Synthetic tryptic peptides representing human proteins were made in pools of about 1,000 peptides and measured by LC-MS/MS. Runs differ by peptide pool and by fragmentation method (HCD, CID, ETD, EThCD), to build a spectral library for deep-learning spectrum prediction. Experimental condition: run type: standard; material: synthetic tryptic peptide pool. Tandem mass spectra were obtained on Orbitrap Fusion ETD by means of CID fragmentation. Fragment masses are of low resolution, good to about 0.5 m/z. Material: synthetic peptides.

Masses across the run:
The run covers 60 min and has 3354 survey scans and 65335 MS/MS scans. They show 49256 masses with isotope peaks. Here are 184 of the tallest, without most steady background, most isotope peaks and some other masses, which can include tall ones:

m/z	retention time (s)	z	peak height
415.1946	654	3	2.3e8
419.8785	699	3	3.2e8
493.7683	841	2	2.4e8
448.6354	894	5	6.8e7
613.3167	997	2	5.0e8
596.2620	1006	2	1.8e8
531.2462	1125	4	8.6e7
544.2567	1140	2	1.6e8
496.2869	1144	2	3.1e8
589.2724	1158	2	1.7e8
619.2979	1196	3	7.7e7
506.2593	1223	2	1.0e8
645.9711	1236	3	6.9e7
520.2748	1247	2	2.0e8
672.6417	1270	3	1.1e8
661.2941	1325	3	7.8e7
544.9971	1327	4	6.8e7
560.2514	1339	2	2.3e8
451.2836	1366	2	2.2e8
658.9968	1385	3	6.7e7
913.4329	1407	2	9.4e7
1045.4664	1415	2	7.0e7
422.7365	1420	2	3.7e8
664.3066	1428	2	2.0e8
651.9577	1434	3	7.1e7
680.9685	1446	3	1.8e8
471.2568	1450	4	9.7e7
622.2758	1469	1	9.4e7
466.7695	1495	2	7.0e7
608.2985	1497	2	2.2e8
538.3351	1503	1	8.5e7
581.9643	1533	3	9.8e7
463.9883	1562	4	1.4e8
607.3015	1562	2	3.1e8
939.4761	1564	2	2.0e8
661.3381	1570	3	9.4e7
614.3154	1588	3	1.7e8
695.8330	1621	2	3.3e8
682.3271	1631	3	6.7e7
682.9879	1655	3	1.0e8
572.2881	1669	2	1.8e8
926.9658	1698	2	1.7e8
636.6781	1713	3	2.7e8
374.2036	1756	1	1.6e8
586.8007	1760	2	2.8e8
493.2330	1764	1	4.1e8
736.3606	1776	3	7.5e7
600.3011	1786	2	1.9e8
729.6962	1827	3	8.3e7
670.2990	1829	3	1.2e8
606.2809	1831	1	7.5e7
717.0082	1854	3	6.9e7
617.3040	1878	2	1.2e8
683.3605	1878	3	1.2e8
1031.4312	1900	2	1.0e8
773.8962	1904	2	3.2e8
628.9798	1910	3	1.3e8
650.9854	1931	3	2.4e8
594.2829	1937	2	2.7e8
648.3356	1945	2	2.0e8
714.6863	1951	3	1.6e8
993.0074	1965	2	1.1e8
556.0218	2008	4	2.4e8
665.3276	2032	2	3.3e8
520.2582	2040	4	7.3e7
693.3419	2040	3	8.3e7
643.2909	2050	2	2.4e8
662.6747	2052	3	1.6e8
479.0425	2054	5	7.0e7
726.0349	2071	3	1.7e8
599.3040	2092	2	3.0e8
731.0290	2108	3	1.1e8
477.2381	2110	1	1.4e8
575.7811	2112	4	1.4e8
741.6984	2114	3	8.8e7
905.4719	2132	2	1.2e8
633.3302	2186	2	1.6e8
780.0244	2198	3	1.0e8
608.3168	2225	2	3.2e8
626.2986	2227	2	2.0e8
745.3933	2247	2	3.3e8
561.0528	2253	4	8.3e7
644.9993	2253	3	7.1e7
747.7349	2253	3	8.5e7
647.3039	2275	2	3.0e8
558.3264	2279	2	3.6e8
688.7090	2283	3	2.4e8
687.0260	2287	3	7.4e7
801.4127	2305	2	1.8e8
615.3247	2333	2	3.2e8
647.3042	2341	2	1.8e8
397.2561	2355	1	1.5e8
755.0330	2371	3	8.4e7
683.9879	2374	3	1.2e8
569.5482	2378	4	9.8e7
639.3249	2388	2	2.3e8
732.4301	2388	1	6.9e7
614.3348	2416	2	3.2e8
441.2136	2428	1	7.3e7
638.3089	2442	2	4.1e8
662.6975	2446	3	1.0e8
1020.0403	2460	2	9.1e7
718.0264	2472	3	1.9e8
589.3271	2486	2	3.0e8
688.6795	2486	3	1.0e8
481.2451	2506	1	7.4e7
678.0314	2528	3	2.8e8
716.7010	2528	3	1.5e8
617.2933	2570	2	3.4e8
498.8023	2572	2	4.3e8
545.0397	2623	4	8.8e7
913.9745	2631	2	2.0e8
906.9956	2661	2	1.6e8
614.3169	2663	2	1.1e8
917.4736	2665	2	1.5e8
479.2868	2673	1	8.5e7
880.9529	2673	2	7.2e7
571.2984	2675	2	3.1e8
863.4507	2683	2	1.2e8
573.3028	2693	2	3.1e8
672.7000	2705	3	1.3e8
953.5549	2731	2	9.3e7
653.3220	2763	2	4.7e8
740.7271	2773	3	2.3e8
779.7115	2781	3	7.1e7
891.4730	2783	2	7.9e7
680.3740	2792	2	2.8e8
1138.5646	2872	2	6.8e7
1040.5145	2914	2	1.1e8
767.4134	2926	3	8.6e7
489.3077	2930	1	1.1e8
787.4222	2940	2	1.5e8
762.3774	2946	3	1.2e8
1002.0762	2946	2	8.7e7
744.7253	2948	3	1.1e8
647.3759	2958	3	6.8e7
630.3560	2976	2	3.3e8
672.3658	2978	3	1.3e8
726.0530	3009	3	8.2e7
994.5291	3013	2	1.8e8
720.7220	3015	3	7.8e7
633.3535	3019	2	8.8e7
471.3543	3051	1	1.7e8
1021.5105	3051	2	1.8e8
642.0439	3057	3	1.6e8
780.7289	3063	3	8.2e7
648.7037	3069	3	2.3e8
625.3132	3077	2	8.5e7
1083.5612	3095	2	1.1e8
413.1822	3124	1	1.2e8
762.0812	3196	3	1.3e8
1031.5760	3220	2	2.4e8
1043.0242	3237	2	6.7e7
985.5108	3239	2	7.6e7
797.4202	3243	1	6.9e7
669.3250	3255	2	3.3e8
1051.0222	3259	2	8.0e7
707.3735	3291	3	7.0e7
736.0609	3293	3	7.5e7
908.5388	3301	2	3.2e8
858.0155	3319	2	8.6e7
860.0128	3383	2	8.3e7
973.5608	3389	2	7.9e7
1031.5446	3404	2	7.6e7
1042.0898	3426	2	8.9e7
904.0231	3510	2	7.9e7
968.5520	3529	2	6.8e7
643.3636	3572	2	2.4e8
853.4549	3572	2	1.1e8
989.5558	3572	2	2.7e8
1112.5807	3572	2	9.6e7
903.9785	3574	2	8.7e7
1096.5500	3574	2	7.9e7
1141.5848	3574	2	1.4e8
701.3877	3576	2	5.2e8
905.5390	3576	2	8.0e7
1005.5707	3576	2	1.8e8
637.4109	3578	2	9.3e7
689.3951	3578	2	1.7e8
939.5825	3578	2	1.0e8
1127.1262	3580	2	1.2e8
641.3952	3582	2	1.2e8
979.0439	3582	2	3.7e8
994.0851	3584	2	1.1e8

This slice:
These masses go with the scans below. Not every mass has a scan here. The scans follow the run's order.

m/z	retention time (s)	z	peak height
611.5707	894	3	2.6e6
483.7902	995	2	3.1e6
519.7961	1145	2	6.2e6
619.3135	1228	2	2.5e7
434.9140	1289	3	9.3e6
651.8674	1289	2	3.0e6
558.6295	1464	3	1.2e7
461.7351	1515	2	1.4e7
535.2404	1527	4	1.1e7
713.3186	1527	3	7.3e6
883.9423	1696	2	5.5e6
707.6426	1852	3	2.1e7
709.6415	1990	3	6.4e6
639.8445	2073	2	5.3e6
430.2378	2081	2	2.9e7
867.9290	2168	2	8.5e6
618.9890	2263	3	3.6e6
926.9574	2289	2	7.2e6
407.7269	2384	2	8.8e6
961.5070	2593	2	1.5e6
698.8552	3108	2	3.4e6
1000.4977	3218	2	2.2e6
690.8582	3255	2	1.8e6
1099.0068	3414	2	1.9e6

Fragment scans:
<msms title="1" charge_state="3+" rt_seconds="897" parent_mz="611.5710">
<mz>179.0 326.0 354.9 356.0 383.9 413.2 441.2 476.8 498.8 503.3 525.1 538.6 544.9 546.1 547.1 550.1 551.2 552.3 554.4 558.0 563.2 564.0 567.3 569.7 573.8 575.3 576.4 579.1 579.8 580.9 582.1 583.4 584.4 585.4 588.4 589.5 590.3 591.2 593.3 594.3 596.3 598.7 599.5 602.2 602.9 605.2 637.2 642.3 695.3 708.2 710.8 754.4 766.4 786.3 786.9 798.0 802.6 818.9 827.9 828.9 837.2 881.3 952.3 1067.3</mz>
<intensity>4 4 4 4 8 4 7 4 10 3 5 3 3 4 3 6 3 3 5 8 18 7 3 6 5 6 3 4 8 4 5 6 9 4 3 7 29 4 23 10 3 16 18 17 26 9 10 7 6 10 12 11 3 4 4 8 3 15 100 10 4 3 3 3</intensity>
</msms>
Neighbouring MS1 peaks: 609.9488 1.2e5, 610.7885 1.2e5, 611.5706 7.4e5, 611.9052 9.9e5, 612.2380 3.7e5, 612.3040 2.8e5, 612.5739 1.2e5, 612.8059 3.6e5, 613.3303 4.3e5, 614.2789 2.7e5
Candidates, best first:
1. HHSGYLADDEASHSM[Oxidation]C[Carbamidomethyl]	very high, 99%
Ion assignments: 827.9 b(15)++; 563.2 b(10)++; 598.7 b(11)++; 818.9 b(15)-H2O++; 710.8 b(13)++; 754.4 b(14)++; 498.8 b(9)++; 637.2 y(5); 708.2 y(6); 642.3 b(12)++; 441.2 b(8)++; 550.1 y(4); 695.3 b(6); 569.7 y(10)++; 413.2 y(3); 837.2 y(7); 179.0 y(1); 326.0 y(2); 476.8 y(8)++; 881.3 b(8); 766.4 b(7); 1067.3 y(9); 952.3 y(8)

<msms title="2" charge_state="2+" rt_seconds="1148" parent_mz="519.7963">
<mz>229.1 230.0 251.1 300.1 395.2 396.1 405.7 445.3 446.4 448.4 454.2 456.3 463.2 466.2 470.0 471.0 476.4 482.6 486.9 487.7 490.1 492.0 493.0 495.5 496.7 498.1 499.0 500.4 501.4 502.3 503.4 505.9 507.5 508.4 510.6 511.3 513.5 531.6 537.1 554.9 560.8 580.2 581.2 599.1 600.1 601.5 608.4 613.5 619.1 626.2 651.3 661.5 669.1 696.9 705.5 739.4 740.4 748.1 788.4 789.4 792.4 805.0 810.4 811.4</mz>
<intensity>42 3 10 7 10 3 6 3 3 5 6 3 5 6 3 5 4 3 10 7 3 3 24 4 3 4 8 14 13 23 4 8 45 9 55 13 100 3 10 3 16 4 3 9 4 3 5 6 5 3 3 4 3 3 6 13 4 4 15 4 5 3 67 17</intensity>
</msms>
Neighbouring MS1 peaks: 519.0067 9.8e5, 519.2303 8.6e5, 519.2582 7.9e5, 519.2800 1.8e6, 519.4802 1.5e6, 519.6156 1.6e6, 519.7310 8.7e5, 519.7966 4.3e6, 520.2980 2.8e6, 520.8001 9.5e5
Candidates, best first:
1. LHHTHIAPL	very high, 99%
Ion assignments: 810.4 b(7); 510.6 p-H2O++; 229.1 y(2); 811.4 b(7) isotope; 788.4 y(7); 739.4 b(6); 395.2 y(4)-H2O or y(7)++; 251.1 b(2); 300.1 y(3); 792.4 b(7)-H2O; 740.4 b(6) isotope; 789.4 y(7) isotope; 626.2 b(5); 651.3 y(6)

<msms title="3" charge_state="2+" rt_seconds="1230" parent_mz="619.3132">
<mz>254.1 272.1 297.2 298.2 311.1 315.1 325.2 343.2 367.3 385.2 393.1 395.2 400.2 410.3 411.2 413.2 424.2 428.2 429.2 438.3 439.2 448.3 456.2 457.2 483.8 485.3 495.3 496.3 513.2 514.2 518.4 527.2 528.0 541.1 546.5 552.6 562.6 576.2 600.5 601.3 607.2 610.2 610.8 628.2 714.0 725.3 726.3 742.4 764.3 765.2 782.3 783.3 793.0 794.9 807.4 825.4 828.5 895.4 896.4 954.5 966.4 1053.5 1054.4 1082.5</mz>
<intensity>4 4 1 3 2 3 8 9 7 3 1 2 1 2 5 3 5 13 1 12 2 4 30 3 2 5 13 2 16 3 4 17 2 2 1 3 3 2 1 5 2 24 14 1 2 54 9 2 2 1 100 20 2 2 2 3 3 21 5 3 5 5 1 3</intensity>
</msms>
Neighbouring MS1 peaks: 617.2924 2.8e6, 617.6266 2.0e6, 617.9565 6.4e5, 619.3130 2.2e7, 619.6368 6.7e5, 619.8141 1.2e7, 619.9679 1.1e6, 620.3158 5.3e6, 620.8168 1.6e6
Candidates, best first:
1. LASALGPSQEQH	very high, 99%
Ion assignments: 782.3 y(7); 725.3 y(6); 456.2 b(5); 895.4 y(8); 783.3 y(7) isotope; 527.2 y(10)++; 513.2 b(6); 495.3 b(6)-H2O; 428.2 a(5); 438.3 b(5)-H2O; 726.3 y(6) isotope; 343.2 b(4); 325.2 b(4)-H2O; 966.4 y(9); 1053.5 y(10); 485.3 a(6); 896.4 y(8) isotope; 254.1 b(3)-H2O; 448.3 y(8)++; 272.1 b(3); 413.2 y(3); 457.2 b(5) isotope; 825.4 b(9); 1082.5 b(11); 315.1 a(4); 514.2 b(6) isotope; 954.5 b(10); 483.8 y(9)++; 496.3 b(6)-H2O isotope; 439.2 b(5)-H2O isotope; 1054.4 y(10) isotope; 628.2 y(5)

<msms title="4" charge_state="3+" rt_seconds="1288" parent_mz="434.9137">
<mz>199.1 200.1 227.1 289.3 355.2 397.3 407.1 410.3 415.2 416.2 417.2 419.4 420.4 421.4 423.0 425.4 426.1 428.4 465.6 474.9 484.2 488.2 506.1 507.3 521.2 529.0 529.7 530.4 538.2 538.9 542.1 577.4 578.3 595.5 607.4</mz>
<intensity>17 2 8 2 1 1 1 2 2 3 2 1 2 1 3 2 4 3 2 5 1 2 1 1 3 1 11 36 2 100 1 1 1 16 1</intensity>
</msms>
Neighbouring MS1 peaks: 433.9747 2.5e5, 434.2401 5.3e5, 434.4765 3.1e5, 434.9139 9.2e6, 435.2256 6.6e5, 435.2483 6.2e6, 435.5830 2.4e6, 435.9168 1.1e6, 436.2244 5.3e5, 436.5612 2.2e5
Candidates, best first:
1. LIQELETSNKK	very high, 99%
Ion assignments: 538.9 y(9)++; 199.1 a(2); 595.5 y(10)++; 529.7 y(9)-H2O++; 227.1 b(2); 474.9 y(8)++

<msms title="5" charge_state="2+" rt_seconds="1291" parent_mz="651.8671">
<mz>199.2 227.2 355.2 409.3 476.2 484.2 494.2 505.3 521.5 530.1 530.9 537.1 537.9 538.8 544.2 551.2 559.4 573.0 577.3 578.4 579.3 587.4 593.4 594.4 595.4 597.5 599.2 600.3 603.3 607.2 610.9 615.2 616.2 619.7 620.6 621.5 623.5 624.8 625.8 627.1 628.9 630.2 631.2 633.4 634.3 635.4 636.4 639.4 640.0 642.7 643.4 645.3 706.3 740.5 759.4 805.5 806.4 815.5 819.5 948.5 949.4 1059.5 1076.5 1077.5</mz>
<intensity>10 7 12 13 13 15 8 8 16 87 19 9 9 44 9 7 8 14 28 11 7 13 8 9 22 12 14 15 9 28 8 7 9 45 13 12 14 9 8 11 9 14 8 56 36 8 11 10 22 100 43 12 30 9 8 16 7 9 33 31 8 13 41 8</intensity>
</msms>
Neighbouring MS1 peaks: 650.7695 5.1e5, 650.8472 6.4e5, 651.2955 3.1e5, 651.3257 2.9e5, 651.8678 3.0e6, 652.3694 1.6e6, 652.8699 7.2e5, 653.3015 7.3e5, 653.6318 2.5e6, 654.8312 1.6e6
The same neutral mass as scan 4, in a different charge state and at about the same time. Shared peaks include scan 4's b(2), y(9)++ and y(10)++.
Candidates, best first:
1. LIQELETSNKK	very high, 99%
Ion assignments: 642.7 p-H2O++; 538.8 y(9)++; 1076.5 y(9); 819.5 y(7); 948.5 y(8); 706.3 y(6); 577.3 y(5); 595.4 y(10)++; 484.2 b(4); 476.2 y(4); 1059.5 y(9)-NH3; 355.2 b(3); 597.5 b(5); 578.4 y(5) isotope; 199.2 a(2); 949.4 y(8) isotope; 1077.5 y(9) isotope; 559.4 y(5)-H2O; 227.2 b(2)

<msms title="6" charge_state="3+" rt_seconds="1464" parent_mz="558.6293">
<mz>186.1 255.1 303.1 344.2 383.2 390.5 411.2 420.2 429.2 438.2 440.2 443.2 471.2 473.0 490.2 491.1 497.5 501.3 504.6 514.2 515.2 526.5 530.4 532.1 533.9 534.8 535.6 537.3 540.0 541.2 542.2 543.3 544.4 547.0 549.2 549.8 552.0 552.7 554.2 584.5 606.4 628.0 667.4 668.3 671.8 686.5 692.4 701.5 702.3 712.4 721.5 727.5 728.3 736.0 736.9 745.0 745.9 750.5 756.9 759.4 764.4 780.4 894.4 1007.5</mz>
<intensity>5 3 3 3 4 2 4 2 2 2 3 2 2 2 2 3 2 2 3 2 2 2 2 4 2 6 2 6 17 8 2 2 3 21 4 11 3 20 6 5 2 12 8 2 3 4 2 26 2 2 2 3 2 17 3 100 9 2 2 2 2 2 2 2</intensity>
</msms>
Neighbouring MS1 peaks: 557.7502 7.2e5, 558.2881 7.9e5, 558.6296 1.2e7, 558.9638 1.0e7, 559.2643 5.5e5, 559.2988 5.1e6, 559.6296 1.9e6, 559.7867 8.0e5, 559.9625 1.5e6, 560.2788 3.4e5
Candidates, best first:
1. GKSFSVSSNLINHQR	very high, 99%
Ion assignments: 745.0 y(13)++; 701.5 y(12)++; 552.7 p-H2O+++; 736.0 y(13)-H2O++; 540.0 y(14)+++; 628.0 y(11)++; 667.4 y(5); 534.8 y(9)++; 554.2 y(4); 186.1 b(2); 584.5 y(10)++; 686.5 b(13)++; 303.1 y(2); 440.2 y(3); 255.1 b(3)-H2O; 1007.5 b(10); 490.2 b(5)-NH3; 750.5 b(14)++; 668.3 y(5) isotope

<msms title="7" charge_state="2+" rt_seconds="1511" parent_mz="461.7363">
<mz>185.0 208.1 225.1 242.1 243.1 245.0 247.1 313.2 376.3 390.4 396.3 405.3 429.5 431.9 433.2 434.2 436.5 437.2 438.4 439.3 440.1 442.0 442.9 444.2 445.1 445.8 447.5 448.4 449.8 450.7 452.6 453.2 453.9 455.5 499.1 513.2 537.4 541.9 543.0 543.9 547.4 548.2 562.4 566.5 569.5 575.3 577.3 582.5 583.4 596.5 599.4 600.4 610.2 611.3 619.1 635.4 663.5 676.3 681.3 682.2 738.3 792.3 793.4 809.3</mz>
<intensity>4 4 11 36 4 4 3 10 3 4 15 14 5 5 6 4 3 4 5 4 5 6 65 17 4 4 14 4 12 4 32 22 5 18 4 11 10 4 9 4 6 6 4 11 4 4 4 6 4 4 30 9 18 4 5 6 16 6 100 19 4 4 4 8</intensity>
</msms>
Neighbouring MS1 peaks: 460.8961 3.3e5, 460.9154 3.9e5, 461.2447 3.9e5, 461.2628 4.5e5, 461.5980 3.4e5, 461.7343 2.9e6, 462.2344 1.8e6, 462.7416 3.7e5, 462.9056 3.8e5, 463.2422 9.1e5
Candidates, best first:
1. IQAPHEDL	very high, 99%
Ion assignments: 681.3 y(6); 242.1 b(2); 452.6 p-H2O++; 682.2 y(6) isotope; 610.2 y(5); 396.3 b(7)++ or y(7)-H2O++; 405.3 y(7)++; 225.1 b(2)-NH3; 513.2 y(4); 313.2 b(3); 809.3 y(7); 676.3 b(6); 547.4 b(5); 611.3 y(5) isotope; 792.3 y(7)-NH3; 247.1 y(2); 376.3 y(3)

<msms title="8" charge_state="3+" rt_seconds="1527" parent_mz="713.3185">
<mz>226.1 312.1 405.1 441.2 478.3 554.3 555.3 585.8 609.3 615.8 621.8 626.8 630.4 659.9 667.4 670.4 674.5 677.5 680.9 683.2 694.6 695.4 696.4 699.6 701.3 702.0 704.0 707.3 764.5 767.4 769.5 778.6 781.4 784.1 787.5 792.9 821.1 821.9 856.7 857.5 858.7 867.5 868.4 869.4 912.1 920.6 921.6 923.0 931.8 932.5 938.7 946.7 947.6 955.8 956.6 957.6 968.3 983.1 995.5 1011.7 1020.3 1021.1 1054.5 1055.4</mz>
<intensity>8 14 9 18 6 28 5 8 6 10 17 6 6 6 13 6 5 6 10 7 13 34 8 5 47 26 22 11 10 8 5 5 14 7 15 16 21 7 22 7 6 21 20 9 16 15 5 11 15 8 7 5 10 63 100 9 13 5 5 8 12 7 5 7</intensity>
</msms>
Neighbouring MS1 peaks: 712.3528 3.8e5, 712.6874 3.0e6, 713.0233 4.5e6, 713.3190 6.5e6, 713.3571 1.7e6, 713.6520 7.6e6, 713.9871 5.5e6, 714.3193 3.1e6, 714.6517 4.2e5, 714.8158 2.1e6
Candidates, best first:
1. C[Carbamidomethyl]DEC[Carbamidomethyl]GKAFSQSSNLIEHR	very high, 99%
Ion assignments: 554.3 y(4); 867.5 y(15)++; 868.4 y(7); 441.2 y(3); 621.8 y(16)+++; 792.9 b(14)++; 787.5 y(14)++; 931.8 y(16)++; 781.4 y(6); 312.1 y(2); 968.3 b(8); 667.4 y(5); 707.3 p-H2O+++; 923.0 y(16)-H2O++; 405.1 b(3); 869.4 y(7) isotope; 585.8 y(10)++; 1055.4 b(9); 626.8 b(11)-H2O++; 478.3 y(8)++; 555.3 y(4) isotope

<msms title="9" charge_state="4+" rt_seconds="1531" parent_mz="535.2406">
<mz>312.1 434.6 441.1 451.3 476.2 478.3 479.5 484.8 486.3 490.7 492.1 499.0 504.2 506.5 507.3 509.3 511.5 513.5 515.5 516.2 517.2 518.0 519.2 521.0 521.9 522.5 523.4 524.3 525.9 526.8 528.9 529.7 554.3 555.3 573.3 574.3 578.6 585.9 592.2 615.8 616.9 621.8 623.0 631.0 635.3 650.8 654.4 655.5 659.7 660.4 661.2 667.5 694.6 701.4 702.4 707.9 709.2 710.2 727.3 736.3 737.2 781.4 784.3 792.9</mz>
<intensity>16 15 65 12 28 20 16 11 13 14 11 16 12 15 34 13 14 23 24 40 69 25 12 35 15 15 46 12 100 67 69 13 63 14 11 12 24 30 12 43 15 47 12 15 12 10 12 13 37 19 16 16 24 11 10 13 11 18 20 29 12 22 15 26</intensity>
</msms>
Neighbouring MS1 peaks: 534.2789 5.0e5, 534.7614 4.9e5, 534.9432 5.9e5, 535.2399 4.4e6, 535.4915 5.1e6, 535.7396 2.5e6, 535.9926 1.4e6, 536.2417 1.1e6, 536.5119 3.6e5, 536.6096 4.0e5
Same neutral mass as scan 8, in a different charge state and at about the same time. Recurring here: that scan's b(14)++, y(2), y(3), y(4), y(5), y(6), y(10)++ and y(16)+++.
Candidates, best first:
1. C[Carbamidomethyl]DEC[Carbamidomethyl]GKAFSQSSNLIEHR	very high, 99%
Ion assignments: 441.1 y(3); 554.3 y(4); 621.8 y(16)+++; 659.7 y(11)++; 585.9 y(10)++; 736.3 b(13)++; 792.9 b(14)++; 781.4 y(6); 667.5 y(5); 312.1 y(2); 555.3 y(4) isotope; 592.2 b(10)++; 484.8 b(8)++

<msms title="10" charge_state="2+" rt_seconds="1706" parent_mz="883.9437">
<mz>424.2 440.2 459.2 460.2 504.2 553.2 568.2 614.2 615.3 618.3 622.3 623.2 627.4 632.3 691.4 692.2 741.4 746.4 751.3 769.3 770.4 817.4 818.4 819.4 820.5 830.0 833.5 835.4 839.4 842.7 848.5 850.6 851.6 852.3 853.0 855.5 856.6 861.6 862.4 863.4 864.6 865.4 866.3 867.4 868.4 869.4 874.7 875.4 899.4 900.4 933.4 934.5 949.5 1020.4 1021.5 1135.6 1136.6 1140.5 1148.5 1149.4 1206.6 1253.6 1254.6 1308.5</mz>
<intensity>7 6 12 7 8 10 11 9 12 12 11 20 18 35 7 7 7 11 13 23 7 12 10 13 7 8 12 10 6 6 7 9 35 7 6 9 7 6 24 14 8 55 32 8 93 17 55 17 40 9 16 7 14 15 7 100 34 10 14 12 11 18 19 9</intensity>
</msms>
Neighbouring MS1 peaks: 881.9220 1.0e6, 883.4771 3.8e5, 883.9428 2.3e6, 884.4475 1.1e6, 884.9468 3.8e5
Candidates, best first:
1. GDLM[Oxidation]QAPGLPGSPAPQSK	high, 90%
Ion assignments: 1135.6 y(12); 868.4 y(9); 874.7 p-H2O++; 899.4 b(9); 632.3 b(6); 1136.6 y(12) isotope; 769.3 b(8)-NH3; 627.4 y(6); 869.4 y(9) isotope; 615.3 b(6)-NH3; 459.2 y(4); 1206.6 y(13); 568.2 y(12)++; 1140.5 b(12); 614.2 b(6)-H2O; 855.5 y(17)++; 1308.5 b(14); 900.4 b(9) isotope; 770.4 b(8)-NH3 isotope; 741.4 y(15)++

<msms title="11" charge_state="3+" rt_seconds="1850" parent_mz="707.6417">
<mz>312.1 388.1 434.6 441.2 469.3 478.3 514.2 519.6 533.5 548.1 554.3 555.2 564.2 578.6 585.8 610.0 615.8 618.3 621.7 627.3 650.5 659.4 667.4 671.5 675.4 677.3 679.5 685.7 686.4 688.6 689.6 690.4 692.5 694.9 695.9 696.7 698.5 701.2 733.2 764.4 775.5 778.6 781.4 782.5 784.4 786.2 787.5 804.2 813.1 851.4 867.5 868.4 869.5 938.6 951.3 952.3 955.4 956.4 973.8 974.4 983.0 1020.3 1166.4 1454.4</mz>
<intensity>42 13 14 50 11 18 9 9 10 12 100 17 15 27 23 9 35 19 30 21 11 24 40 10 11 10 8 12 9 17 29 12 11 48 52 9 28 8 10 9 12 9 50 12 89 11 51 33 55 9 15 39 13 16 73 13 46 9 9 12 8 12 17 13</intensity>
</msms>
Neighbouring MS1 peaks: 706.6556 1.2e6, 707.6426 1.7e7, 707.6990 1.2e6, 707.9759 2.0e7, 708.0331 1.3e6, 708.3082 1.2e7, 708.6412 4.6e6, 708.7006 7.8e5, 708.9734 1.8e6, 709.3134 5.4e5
Against scan 9, the neutral mass is about 17.03 Da lighter. The peaks in common include that scan's y(2), y(3), y(4), y(5), y(6), y(10)++, y(11)++ and y(16)+++. Shifted by that mass, divided by the ion's charge: scan 9's b(14)++ to 784.4.
Candidates, best first:
1. C[Pyro-carbamidomethyl]DEC[Carbamidomethyl]GKAFSQSSNLIEHR	moderate, 70%
2. something unlisted	very low, 30%
Ion assignments: 554.3 y(4); 784.4 b(14)++; 951.3 b(8); 787.5 y(14)++; 441.2 y(3); 781.4 y(6); 694.9 y(12)++; 955.4 y(8); 312.1 y(2); 667.4 y(5); 868.4 y(7); 804.2 b(7); 621.7 y(16)+++; 578.6 y(15)+++; 659.4 y(11)++; 585.8 y(10)++; 627.3 b(11)++; 618.3 b(11)-H2O++; 478.3 y(8)++; 555.2 y(4) isotope; 1166.4 b(10); 867.5 y(15)++; 388.1 b(3); 869.5 y(7) isotope; 1454.4 b(13); 952.3 b(8) isotope; 782.5 y(6) isotope; 775.5 b(14)-H2O++; 974.4 b(17)++; 1020.3 b(9)-H2O; 548.1 b(4); 786.2 b(7)-H2O; 733.2 b(6); 851.4 y(7)-NH3; 956.4 y(8) isotope; 519.6 b(9)++ or y(14)-H2O+++

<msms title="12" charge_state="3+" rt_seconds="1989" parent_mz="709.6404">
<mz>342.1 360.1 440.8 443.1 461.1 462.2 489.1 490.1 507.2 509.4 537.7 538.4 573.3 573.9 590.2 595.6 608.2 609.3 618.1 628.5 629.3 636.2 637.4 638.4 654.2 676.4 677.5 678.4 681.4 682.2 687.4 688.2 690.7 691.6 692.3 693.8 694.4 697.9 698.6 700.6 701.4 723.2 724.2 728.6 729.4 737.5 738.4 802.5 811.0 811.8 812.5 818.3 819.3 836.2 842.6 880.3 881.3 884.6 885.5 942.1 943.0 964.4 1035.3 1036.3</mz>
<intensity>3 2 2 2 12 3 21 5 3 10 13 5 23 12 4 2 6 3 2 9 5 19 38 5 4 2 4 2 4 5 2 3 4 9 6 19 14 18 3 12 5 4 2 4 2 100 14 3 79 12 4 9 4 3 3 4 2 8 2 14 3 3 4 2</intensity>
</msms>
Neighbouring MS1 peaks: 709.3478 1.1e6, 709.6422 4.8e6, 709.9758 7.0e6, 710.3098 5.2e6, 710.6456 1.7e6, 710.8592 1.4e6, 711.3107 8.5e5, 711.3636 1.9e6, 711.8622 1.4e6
Candidates, best first:
1. EDDFFSLQAGHPSSC[Carbamidomethyl]NTSK	very high, 99%
Ion assignments: 737.5 y(14)++; 811.0 y(15)++; 637.4 y(12)++; 573.3 y(11)++; 489.1 b(4)-H2O; 693.8 y(13)++; 636.2 b(5)-H2O; 942.1 y(17)++; 537.7 y(10)++; 509.4 y(9)++; 628.5 y(17)+++ or y(12)-H2O++; 884.6 y(16)++; 490.1 b(4)-H2O isotope; 654.2 b(5); 880.3 y(8); 723.2 b(6)-H2O; 342.1 b(3)-H2O; 507.2 b(4); 964.4 b(8)-H2O; 881.3 y(8) isotope; 724.2 b(6)-H2O isotope; 360.1 b(3)

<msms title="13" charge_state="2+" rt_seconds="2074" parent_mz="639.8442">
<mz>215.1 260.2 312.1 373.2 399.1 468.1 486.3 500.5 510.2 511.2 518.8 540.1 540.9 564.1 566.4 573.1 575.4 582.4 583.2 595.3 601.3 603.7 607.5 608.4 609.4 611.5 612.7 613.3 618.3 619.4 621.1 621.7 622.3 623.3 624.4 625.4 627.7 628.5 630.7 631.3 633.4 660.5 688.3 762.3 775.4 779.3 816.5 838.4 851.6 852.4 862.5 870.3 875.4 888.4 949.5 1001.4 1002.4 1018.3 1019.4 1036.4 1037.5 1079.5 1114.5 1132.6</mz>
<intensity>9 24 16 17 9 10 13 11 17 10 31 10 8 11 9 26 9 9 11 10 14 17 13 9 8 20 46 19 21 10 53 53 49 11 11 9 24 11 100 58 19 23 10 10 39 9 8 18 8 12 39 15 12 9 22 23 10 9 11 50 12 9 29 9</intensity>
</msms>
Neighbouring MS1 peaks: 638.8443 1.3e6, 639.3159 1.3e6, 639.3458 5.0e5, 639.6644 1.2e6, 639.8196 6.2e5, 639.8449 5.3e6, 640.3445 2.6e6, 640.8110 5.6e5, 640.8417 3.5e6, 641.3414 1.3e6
Candidates, best first:
1. ELSSSDSSLLLK	very high, 99%
Ion assignments: 630.7 p-H2O++; 1036.4 y(10); 775.4 y(7); 862.5 y(8); 518.8 y(10)++; 1114.5 b(11)-H2O; 260.2 y(2); 1001.4 b(10)-H2O; 660.5 y(6); 949.5 y(9); 373.2 y(3); 312.1 b(3)-H2O; 486.3 y(4) or b(5)-H2O; 1037.5 y(10) isotope; 1019.4 b(10); 688.3 b(7)-H2O; 1002.4 b(10)-H2O isotope; 215.1 a(2); 399.1 b(4)-H2O; 888.4 b(9)-H2O; 575.4 y(11)++; 1132.6 b(11)

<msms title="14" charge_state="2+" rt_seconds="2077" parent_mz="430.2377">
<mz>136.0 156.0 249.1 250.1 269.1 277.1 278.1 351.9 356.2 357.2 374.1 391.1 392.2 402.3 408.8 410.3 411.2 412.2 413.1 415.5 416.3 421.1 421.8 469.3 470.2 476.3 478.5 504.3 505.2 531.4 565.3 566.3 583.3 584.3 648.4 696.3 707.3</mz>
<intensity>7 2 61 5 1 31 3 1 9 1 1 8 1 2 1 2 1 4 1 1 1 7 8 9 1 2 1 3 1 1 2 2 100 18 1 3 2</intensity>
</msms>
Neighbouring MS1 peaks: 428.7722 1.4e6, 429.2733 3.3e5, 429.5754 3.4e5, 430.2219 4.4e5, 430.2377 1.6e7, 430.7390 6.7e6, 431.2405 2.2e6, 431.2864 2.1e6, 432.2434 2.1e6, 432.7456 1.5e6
Candidates, best first:
1. YINLSLH	very high, 99%
Ion assignments: 583.3 y(5); 249.1 a(2); 277.1 b(2); 584.3 y(5) isotope; 356.2 y(3); 469.3 y(4); 391.1 b(3); 421.1 p-H2O++; 504.3 b(4); 696.3 y(6); 566.3 y(5)-NH3; 476.3 a(4); 392.2 b(3) isotope; 470.2 y(4) isotope; 357.2 y(3) isotope; 505.2 b(4) isotope

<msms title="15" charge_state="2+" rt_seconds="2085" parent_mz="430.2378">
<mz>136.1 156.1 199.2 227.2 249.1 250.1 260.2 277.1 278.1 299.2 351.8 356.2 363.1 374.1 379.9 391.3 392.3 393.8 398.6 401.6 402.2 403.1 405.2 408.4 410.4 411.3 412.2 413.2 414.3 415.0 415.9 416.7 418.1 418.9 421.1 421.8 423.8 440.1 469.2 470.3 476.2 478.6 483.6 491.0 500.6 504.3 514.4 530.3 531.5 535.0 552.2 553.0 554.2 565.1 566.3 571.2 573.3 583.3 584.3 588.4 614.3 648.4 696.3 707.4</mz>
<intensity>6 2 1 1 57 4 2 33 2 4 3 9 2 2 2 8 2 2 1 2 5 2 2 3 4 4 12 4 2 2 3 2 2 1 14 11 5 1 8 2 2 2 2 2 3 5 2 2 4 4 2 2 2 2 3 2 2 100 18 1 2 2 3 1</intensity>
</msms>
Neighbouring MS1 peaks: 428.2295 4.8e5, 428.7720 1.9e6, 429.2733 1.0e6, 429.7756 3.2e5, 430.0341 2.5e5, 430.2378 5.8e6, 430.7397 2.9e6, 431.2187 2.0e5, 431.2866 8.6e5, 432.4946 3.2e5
Same precursor as scan 14 and at about the same time. Shared peaks include that scan's b(2), b(3), b(4), y(3), y(4), y(5) and y(6).
Candidates, best first:
1. YINLSLH	very high, 99%
Ion assignments: 583.3 y(5); 249.1 a(2); 277.1 b(2); 584.3 y(5) isotope; 421.1 p-H2O++; 356.2 y(3); 469.2 y(4); 391.3 b(3); 504.3 b(4); 566.3 y(5)-NH3; 696.3 y(6); 392.3 b(3) isotope; 470.3 y(4) isotope

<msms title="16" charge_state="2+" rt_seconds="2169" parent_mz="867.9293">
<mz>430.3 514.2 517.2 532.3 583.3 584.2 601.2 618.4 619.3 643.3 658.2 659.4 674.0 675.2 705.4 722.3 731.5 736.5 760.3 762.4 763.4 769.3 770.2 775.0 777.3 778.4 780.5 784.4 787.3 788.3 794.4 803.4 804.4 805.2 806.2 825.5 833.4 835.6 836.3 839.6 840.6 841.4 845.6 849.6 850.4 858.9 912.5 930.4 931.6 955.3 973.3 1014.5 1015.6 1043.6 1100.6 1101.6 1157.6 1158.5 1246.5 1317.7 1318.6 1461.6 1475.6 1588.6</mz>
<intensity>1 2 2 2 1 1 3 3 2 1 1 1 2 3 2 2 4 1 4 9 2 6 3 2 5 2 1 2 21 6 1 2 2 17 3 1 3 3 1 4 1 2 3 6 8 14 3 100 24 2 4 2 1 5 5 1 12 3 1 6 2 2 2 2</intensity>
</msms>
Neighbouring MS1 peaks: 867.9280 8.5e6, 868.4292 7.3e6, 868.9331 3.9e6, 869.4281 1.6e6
Candidates, best first:
1. SGSC[Carbamidomethyl]GGWLPAGSTSGLLK	very high, 99%
Ion assignments: 930.4 y(10); 931.6 y(10) isotope; 787.3 b(8)-H2O; 805.2 b(8); 858.9 p-H2O++; 762.4 y(8); 1043.6 y(11); 777.3 a(8); 973.3 b(10); 601.2 y(6)-NH3; 618.4 y(6); 833.4 y(9); 806.2 b(8) isotope; 912.5 y(10)-H2O; 1588.6 b(17); 705.4 y(7); 763.4 y(8) isotope; 1475.6 b(16); 430.3 y(4)

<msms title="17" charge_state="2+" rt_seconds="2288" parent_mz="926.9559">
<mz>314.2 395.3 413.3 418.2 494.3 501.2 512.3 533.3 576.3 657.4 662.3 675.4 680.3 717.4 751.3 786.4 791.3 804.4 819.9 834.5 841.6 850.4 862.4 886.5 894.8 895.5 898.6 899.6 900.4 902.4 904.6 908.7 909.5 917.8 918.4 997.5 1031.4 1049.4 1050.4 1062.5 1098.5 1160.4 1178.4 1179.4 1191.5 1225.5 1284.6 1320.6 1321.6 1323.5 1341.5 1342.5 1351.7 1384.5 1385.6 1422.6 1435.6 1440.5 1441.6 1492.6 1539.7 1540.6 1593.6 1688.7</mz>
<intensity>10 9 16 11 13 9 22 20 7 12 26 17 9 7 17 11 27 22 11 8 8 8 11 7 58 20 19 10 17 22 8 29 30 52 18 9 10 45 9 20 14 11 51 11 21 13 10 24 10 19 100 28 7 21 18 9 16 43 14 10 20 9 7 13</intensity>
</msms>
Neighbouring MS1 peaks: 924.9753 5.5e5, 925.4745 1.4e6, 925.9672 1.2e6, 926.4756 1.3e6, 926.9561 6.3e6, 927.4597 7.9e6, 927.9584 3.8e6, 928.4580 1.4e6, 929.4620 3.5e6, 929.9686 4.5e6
Candidates, best first:
1. PQSQQWTFVASM[Oxidation]SIAR	high, 90%
Ion assignments: 917.8 p-H2O++; 662.3 y(6)-H2O; 751.3 y(7); 413.3 a(4); 1098.5 y(10); 1284.6 y(11); 997.5 y(9); 680.3 y(6); 850.4 y(8); 576.3 y(5)-NH3

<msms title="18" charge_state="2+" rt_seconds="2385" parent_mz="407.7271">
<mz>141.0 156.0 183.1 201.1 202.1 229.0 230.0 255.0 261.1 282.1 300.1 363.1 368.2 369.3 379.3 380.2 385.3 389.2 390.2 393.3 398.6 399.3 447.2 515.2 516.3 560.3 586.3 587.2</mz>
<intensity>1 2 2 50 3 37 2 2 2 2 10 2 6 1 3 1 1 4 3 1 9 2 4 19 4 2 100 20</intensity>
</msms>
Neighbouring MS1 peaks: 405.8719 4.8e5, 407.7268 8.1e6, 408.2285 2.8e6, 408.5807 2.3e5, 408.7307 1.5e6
Candidates, best first:
1. DIAFIVH	moderate, 75%
2. IDAFVHI	very low, 25%
The fragments do not clearly separate these candidates.
Ion assignments for the leading candidate: 586.3 y(5); 201.1 a(2); 229.0 b(2); 587.2 y(5) isotope; 515.2 y(4); 300.1 b(3); 398.6 p-H2O++; 368.2 y(3); 447.2 b(4); 516.3 y(4) isotope; 255.0 y(2); 156.0 y(1); 560.3 b(5); 369.3 y(3) isotope

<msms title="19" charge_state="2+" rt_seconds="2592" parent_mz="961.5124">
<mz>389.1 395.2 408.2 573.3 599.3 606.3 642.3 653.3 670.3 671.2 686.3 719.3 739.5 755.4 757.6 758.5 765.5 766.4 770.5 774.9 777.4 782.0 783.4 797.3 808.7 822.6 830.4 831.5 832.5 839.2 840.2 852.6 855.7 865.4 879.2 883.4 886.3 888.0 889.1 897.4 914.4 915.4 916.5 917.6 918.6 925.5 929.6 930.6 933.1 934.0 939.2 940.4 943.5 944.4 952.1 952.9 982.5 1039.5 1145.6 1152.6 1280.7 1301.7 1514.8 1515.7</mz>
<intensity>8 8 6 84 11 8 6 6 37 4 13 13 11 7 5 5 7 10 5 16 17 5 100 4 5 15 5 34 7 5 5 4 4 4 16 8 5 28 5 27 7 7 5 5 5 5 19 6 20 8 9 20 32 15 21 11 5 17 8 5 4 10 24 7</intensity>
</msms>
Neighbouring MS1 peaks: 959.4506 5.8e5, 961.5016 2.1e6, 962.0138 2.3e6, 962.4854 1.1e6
Candidates, best first:
1. LLDTAQQIVYRNVM[Oxidation]LE	high, 90%
Ion assignments: 831.5 b(14)++; 888.0 b(15)++; 1514.8 b(13); 940.4 y(7); 777.4 y(6); 1039.5 y(8); 1301.7 b(11); 883.4 b(8); 1145.6 b(10); 1515.7 b(13) isotope; 642.3 b(6); 408.2 y(3); 982.5 b(9); 770.5 b(7); 1152.6 y(9); 1280.7 y(10); 865.4 b(8)-H2O

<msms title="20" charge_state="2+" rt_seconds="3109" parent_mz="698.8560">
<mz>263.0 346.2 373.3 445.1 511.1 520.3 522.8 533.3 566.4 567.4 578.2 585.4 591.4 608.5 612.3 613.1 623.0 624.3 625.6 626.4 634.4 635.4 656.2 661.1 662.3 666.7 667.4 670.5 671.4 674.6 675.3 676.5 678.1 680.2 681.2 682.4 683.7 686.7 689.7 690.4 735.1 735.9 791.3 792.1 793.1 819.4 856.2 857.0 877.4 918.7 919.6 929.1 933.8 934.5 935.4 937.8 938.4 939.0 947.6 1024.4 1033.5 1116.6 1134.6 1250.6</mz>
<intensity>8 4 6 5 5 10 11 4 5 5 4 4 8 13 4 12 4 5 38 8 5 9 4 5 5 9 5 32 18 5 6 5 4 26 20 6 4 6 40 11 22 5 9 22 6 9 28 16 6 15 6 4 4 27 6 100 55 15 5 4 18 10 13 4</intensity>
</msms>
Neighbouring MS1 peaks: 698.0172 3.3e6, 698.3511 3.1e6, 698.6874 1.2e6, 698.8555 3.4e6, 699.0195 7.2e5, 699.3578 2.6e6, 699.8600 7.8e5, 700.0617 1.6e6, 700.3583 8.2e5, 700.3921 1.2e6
Candidates, best first:
1. M[Oxidation]DTVDDLAFLLK	very high, 99%
Ion assignments: 689.7 p-H2O++; 625.6 y(11)++; 934.5 y(8); 1033.5 y(9); 1134.6 y(10); 520.3 y(4); 1116.6 y(10)-H2O; 819.4 y(7); 263.0 b(2); 591.4 y(5); 877.4 b(8); 373.3 y(3); 935.4 y(8) isotope; 675.3 b(6)-H2O; 445.1 b(4)-H2O; 346.2 b(3)-H2O; 1024.4 b(9); 578.2 b(5); 1250.6 b(11)

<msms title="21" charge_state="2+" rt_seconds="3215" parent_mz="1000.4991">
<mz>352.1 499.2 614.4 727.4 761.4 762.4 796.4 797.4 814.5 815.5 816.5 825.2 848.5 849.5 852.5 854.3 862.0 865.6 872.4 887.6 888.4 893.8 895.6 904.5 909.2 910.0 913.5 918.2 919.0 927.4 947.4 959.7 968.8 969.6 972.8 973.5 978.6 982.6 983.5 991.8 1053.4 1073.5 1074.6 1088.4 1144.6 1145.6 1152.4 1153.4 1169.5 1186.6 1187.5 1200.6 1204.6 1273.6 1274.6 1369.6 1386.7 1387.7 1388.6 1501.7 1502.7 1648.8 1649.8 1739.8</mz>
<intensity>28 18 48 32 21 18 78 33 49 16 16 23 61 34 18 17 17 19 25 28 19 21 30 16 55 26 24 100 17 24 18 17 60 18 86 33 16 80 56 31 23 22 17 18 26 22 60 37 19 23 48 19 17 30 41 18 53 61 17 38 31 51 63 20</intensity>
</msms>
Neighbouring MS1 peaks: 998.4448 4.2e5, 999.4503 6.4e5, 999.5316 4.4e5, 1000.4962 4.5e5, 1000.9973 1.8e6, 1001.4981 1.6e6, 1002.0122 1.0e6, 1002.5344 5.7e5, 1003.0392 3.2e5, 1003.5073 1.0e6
Candidates, best first:
1. LLNGLHLSPQAELDFWM[Oxidation]	very high, 99%
Ion assignments: 918.2 b(16)++; 1649.8 b(15) isotope; 848.5 b(8); 1152.4 y(9); 1386.7 b(13); 1648.8 b(15); 614.4 y(4); 1501.7 b(14); 1153.4 y(9) isotope; 849.5 b(8) isotope; 727.4 y(5); 1502.7 b(14) isotope; 991.8 p-H2O++; 1273.6 b(12); 887.6 y(15)++; 352.1 y(2); 1144.6 b(11); 927.4 y(7); 1073.5 b(10); 1145.6 b(11) isotope; 761.4 b(7); 499.2 y(3); 1074.6 b(10) isotope

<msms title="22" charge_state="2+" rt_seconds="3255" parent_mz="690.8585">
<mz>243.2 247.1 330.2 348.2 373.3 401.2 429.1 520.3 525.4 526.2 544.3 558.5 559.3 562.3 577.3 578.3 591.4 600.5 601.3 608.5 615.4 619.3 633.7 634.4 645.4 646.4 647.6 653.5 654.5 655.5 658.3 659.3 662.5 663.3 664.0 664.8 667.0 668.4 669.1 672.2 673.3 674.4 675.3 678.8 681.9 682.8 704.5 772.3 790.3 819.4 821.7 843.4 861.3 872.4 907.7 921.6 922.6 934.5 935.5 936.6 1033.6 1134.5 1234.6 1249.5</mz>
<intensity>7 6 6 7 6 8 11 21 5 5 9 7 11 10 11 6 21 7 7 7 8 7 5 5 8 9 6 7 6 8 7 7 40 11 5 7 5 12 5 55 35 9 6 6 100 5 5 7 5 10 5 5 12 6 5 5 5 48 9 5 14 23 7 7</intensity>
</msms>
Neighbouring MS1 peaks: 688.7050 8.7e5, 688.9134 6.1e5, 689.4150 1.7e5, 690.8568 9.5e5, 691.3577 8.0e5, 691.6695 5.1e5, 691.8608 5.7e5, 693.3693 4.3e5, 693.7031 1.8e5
Against scan 20, the neutral mass is about 15.99 Da lighter. Recurring here: scan 20's y(3), y(4), y(5), y(7), y(8), y(9) and y(10). Shifted by that mass: scan 20's b(2) to 247.1, b(5) to 562.3, b(8) to 861.3, b(11) to 1234.6.
Candidates, best first:
1. MDTVDDLAFLLK	very high, 99%
Ion assignments: 681.9 p-H2O++; 934.5 y(8); 1134.5 y(10); 520.3 y(4); 591.4 y(5); 1033.6 y(9); 861.3 b(8); 429.1 b(4)-H2O; 562.3 b(5); 819.4 y(7); 544.3 b(5)-H2O; 935.5 y(8) isotope; 401.2 y(7)-H2O++; 243.2 y(2)-NH3; 348.2 b(3); 1234.6 b(11); 772.3 b(7)-H2O; 373.3 y(3); 330.2 b(3)-H2O; 247.1 b(2); 704.5 y(6); 843.4 b(8)-H2O; 790.3 b(7)

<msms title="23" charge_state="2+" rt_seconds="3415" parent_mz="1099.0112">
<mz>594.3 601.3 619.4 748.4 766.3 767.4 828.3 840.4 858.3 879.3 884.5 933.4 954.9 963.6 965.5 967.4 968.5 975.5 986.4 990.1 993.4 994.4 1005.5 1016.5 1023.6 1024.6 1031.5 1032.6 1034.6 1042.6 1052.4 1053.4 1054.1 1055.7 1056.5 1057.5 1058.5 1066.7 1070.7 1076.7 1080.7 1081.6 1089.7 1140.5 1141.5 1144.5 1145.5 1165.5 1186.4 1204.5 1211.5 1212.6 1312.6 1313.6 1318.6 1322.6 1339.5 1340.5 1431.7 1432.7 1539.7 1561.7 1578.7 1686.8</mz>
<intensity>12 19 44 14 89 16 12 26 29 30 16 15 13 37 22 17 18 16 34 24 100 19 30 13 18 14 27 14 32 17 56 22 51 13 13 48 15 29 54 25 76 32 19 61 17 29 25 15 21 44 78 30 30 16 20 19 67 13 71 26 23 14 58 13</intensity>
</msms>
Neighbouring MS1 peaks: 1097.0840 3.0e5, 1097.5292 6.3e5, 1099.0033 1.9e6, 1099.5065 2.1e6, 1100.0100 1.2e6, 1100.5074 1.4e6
Candidates, best first:
1. AFYEM[Oxidation]SLQAFNIFSQHTF	very high, 99%
Ion assignments: 993.4 y(8); 766.3 y(6); 1211.5 y(10); 1431.7 b(12); 1339.5 y(11); 1140.5 y(9); 1578.7 b(13); 1057.5 b(9); 619.4 y(5); 1204.5 b(10); 986.4 b(8); 1212.6 y(10) isotope; 879.3 y(7); 858.3 b(7); 1432.7 b(12) isotope; 840.4 b(7)-H2O; 990.1 y(16)++; 1539.7 y(13); 1186.4 b(10)-H2O; 1318.6 b(11); 994.4 y(8) isotope; 1322.6 y(11)-NH3; 968.5 b(8)-H2O; 1141.5 y(9) isotope; 975.5 y(8)-H2O; 767.4 y(6) isotope; 1058.5 b(9) isotope; 1561.7 b(13)-NH3; 1016.5 b(17)++; 1686.8 y(14); 1340.5 y(11) isotope

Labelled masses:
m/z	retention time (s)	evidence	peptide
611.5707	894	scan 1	HHSGYLADDEASHSM[Oxidation]C[Carbamidomethyl]
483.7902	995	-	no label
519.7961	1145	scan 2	LHHTHIAPL
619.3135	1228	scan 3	LASALGPSQEQH
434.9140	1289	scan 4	LIQELETSNKK
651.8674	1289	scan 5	LIQELETSNKK
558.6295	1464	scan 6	GKSFSVSSNLINHQR
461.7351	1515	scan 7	IQAPHEDL
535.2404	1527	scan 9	C[Carbamidomethyl]DEC[Carbamidomethyl]GKAFSQSSNLIEHR
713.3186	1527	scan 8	C[Carbamidomethyl]DEC[Carbamidomethyl]GKAFSQSSNLIEHR
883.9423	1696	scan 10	GDLM[Oxidation]QAPGLPGSPAPQSK
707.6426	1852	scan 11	C[Pyro-carbamidomethyl]DEC[Carbamidomethyl]GKAFSQSSNLIEHR (uncertain)
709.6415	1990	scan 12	EDDFFSLQAGHPSSC[Carbamidomethyl]NTSK
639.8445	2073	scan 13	ELSSSDSSLLLK
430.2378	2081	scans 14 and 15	YINLSLH
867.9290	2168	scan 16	SGSC[Carbamidomethyl]GGWLPAGSTSGLLK
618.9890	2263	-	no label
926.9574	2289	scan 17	PQSQQWTFVASM[Oxidation]SIAR
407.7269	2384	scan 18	DIAFIVH (uncertain)
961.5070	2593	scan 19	LLDTAQQIVYRNVM[Oxidation]LE
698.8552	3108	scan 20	M[Oxidation]DTVDDLAFLLK
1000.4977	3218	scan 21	LLNGLHLSPQAELDFWM[Oxidation]
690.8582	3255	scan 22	MDTVDDLAFLLK
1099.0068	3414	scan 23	AFYEM[Oxidation]SLQAFNIFSQHTF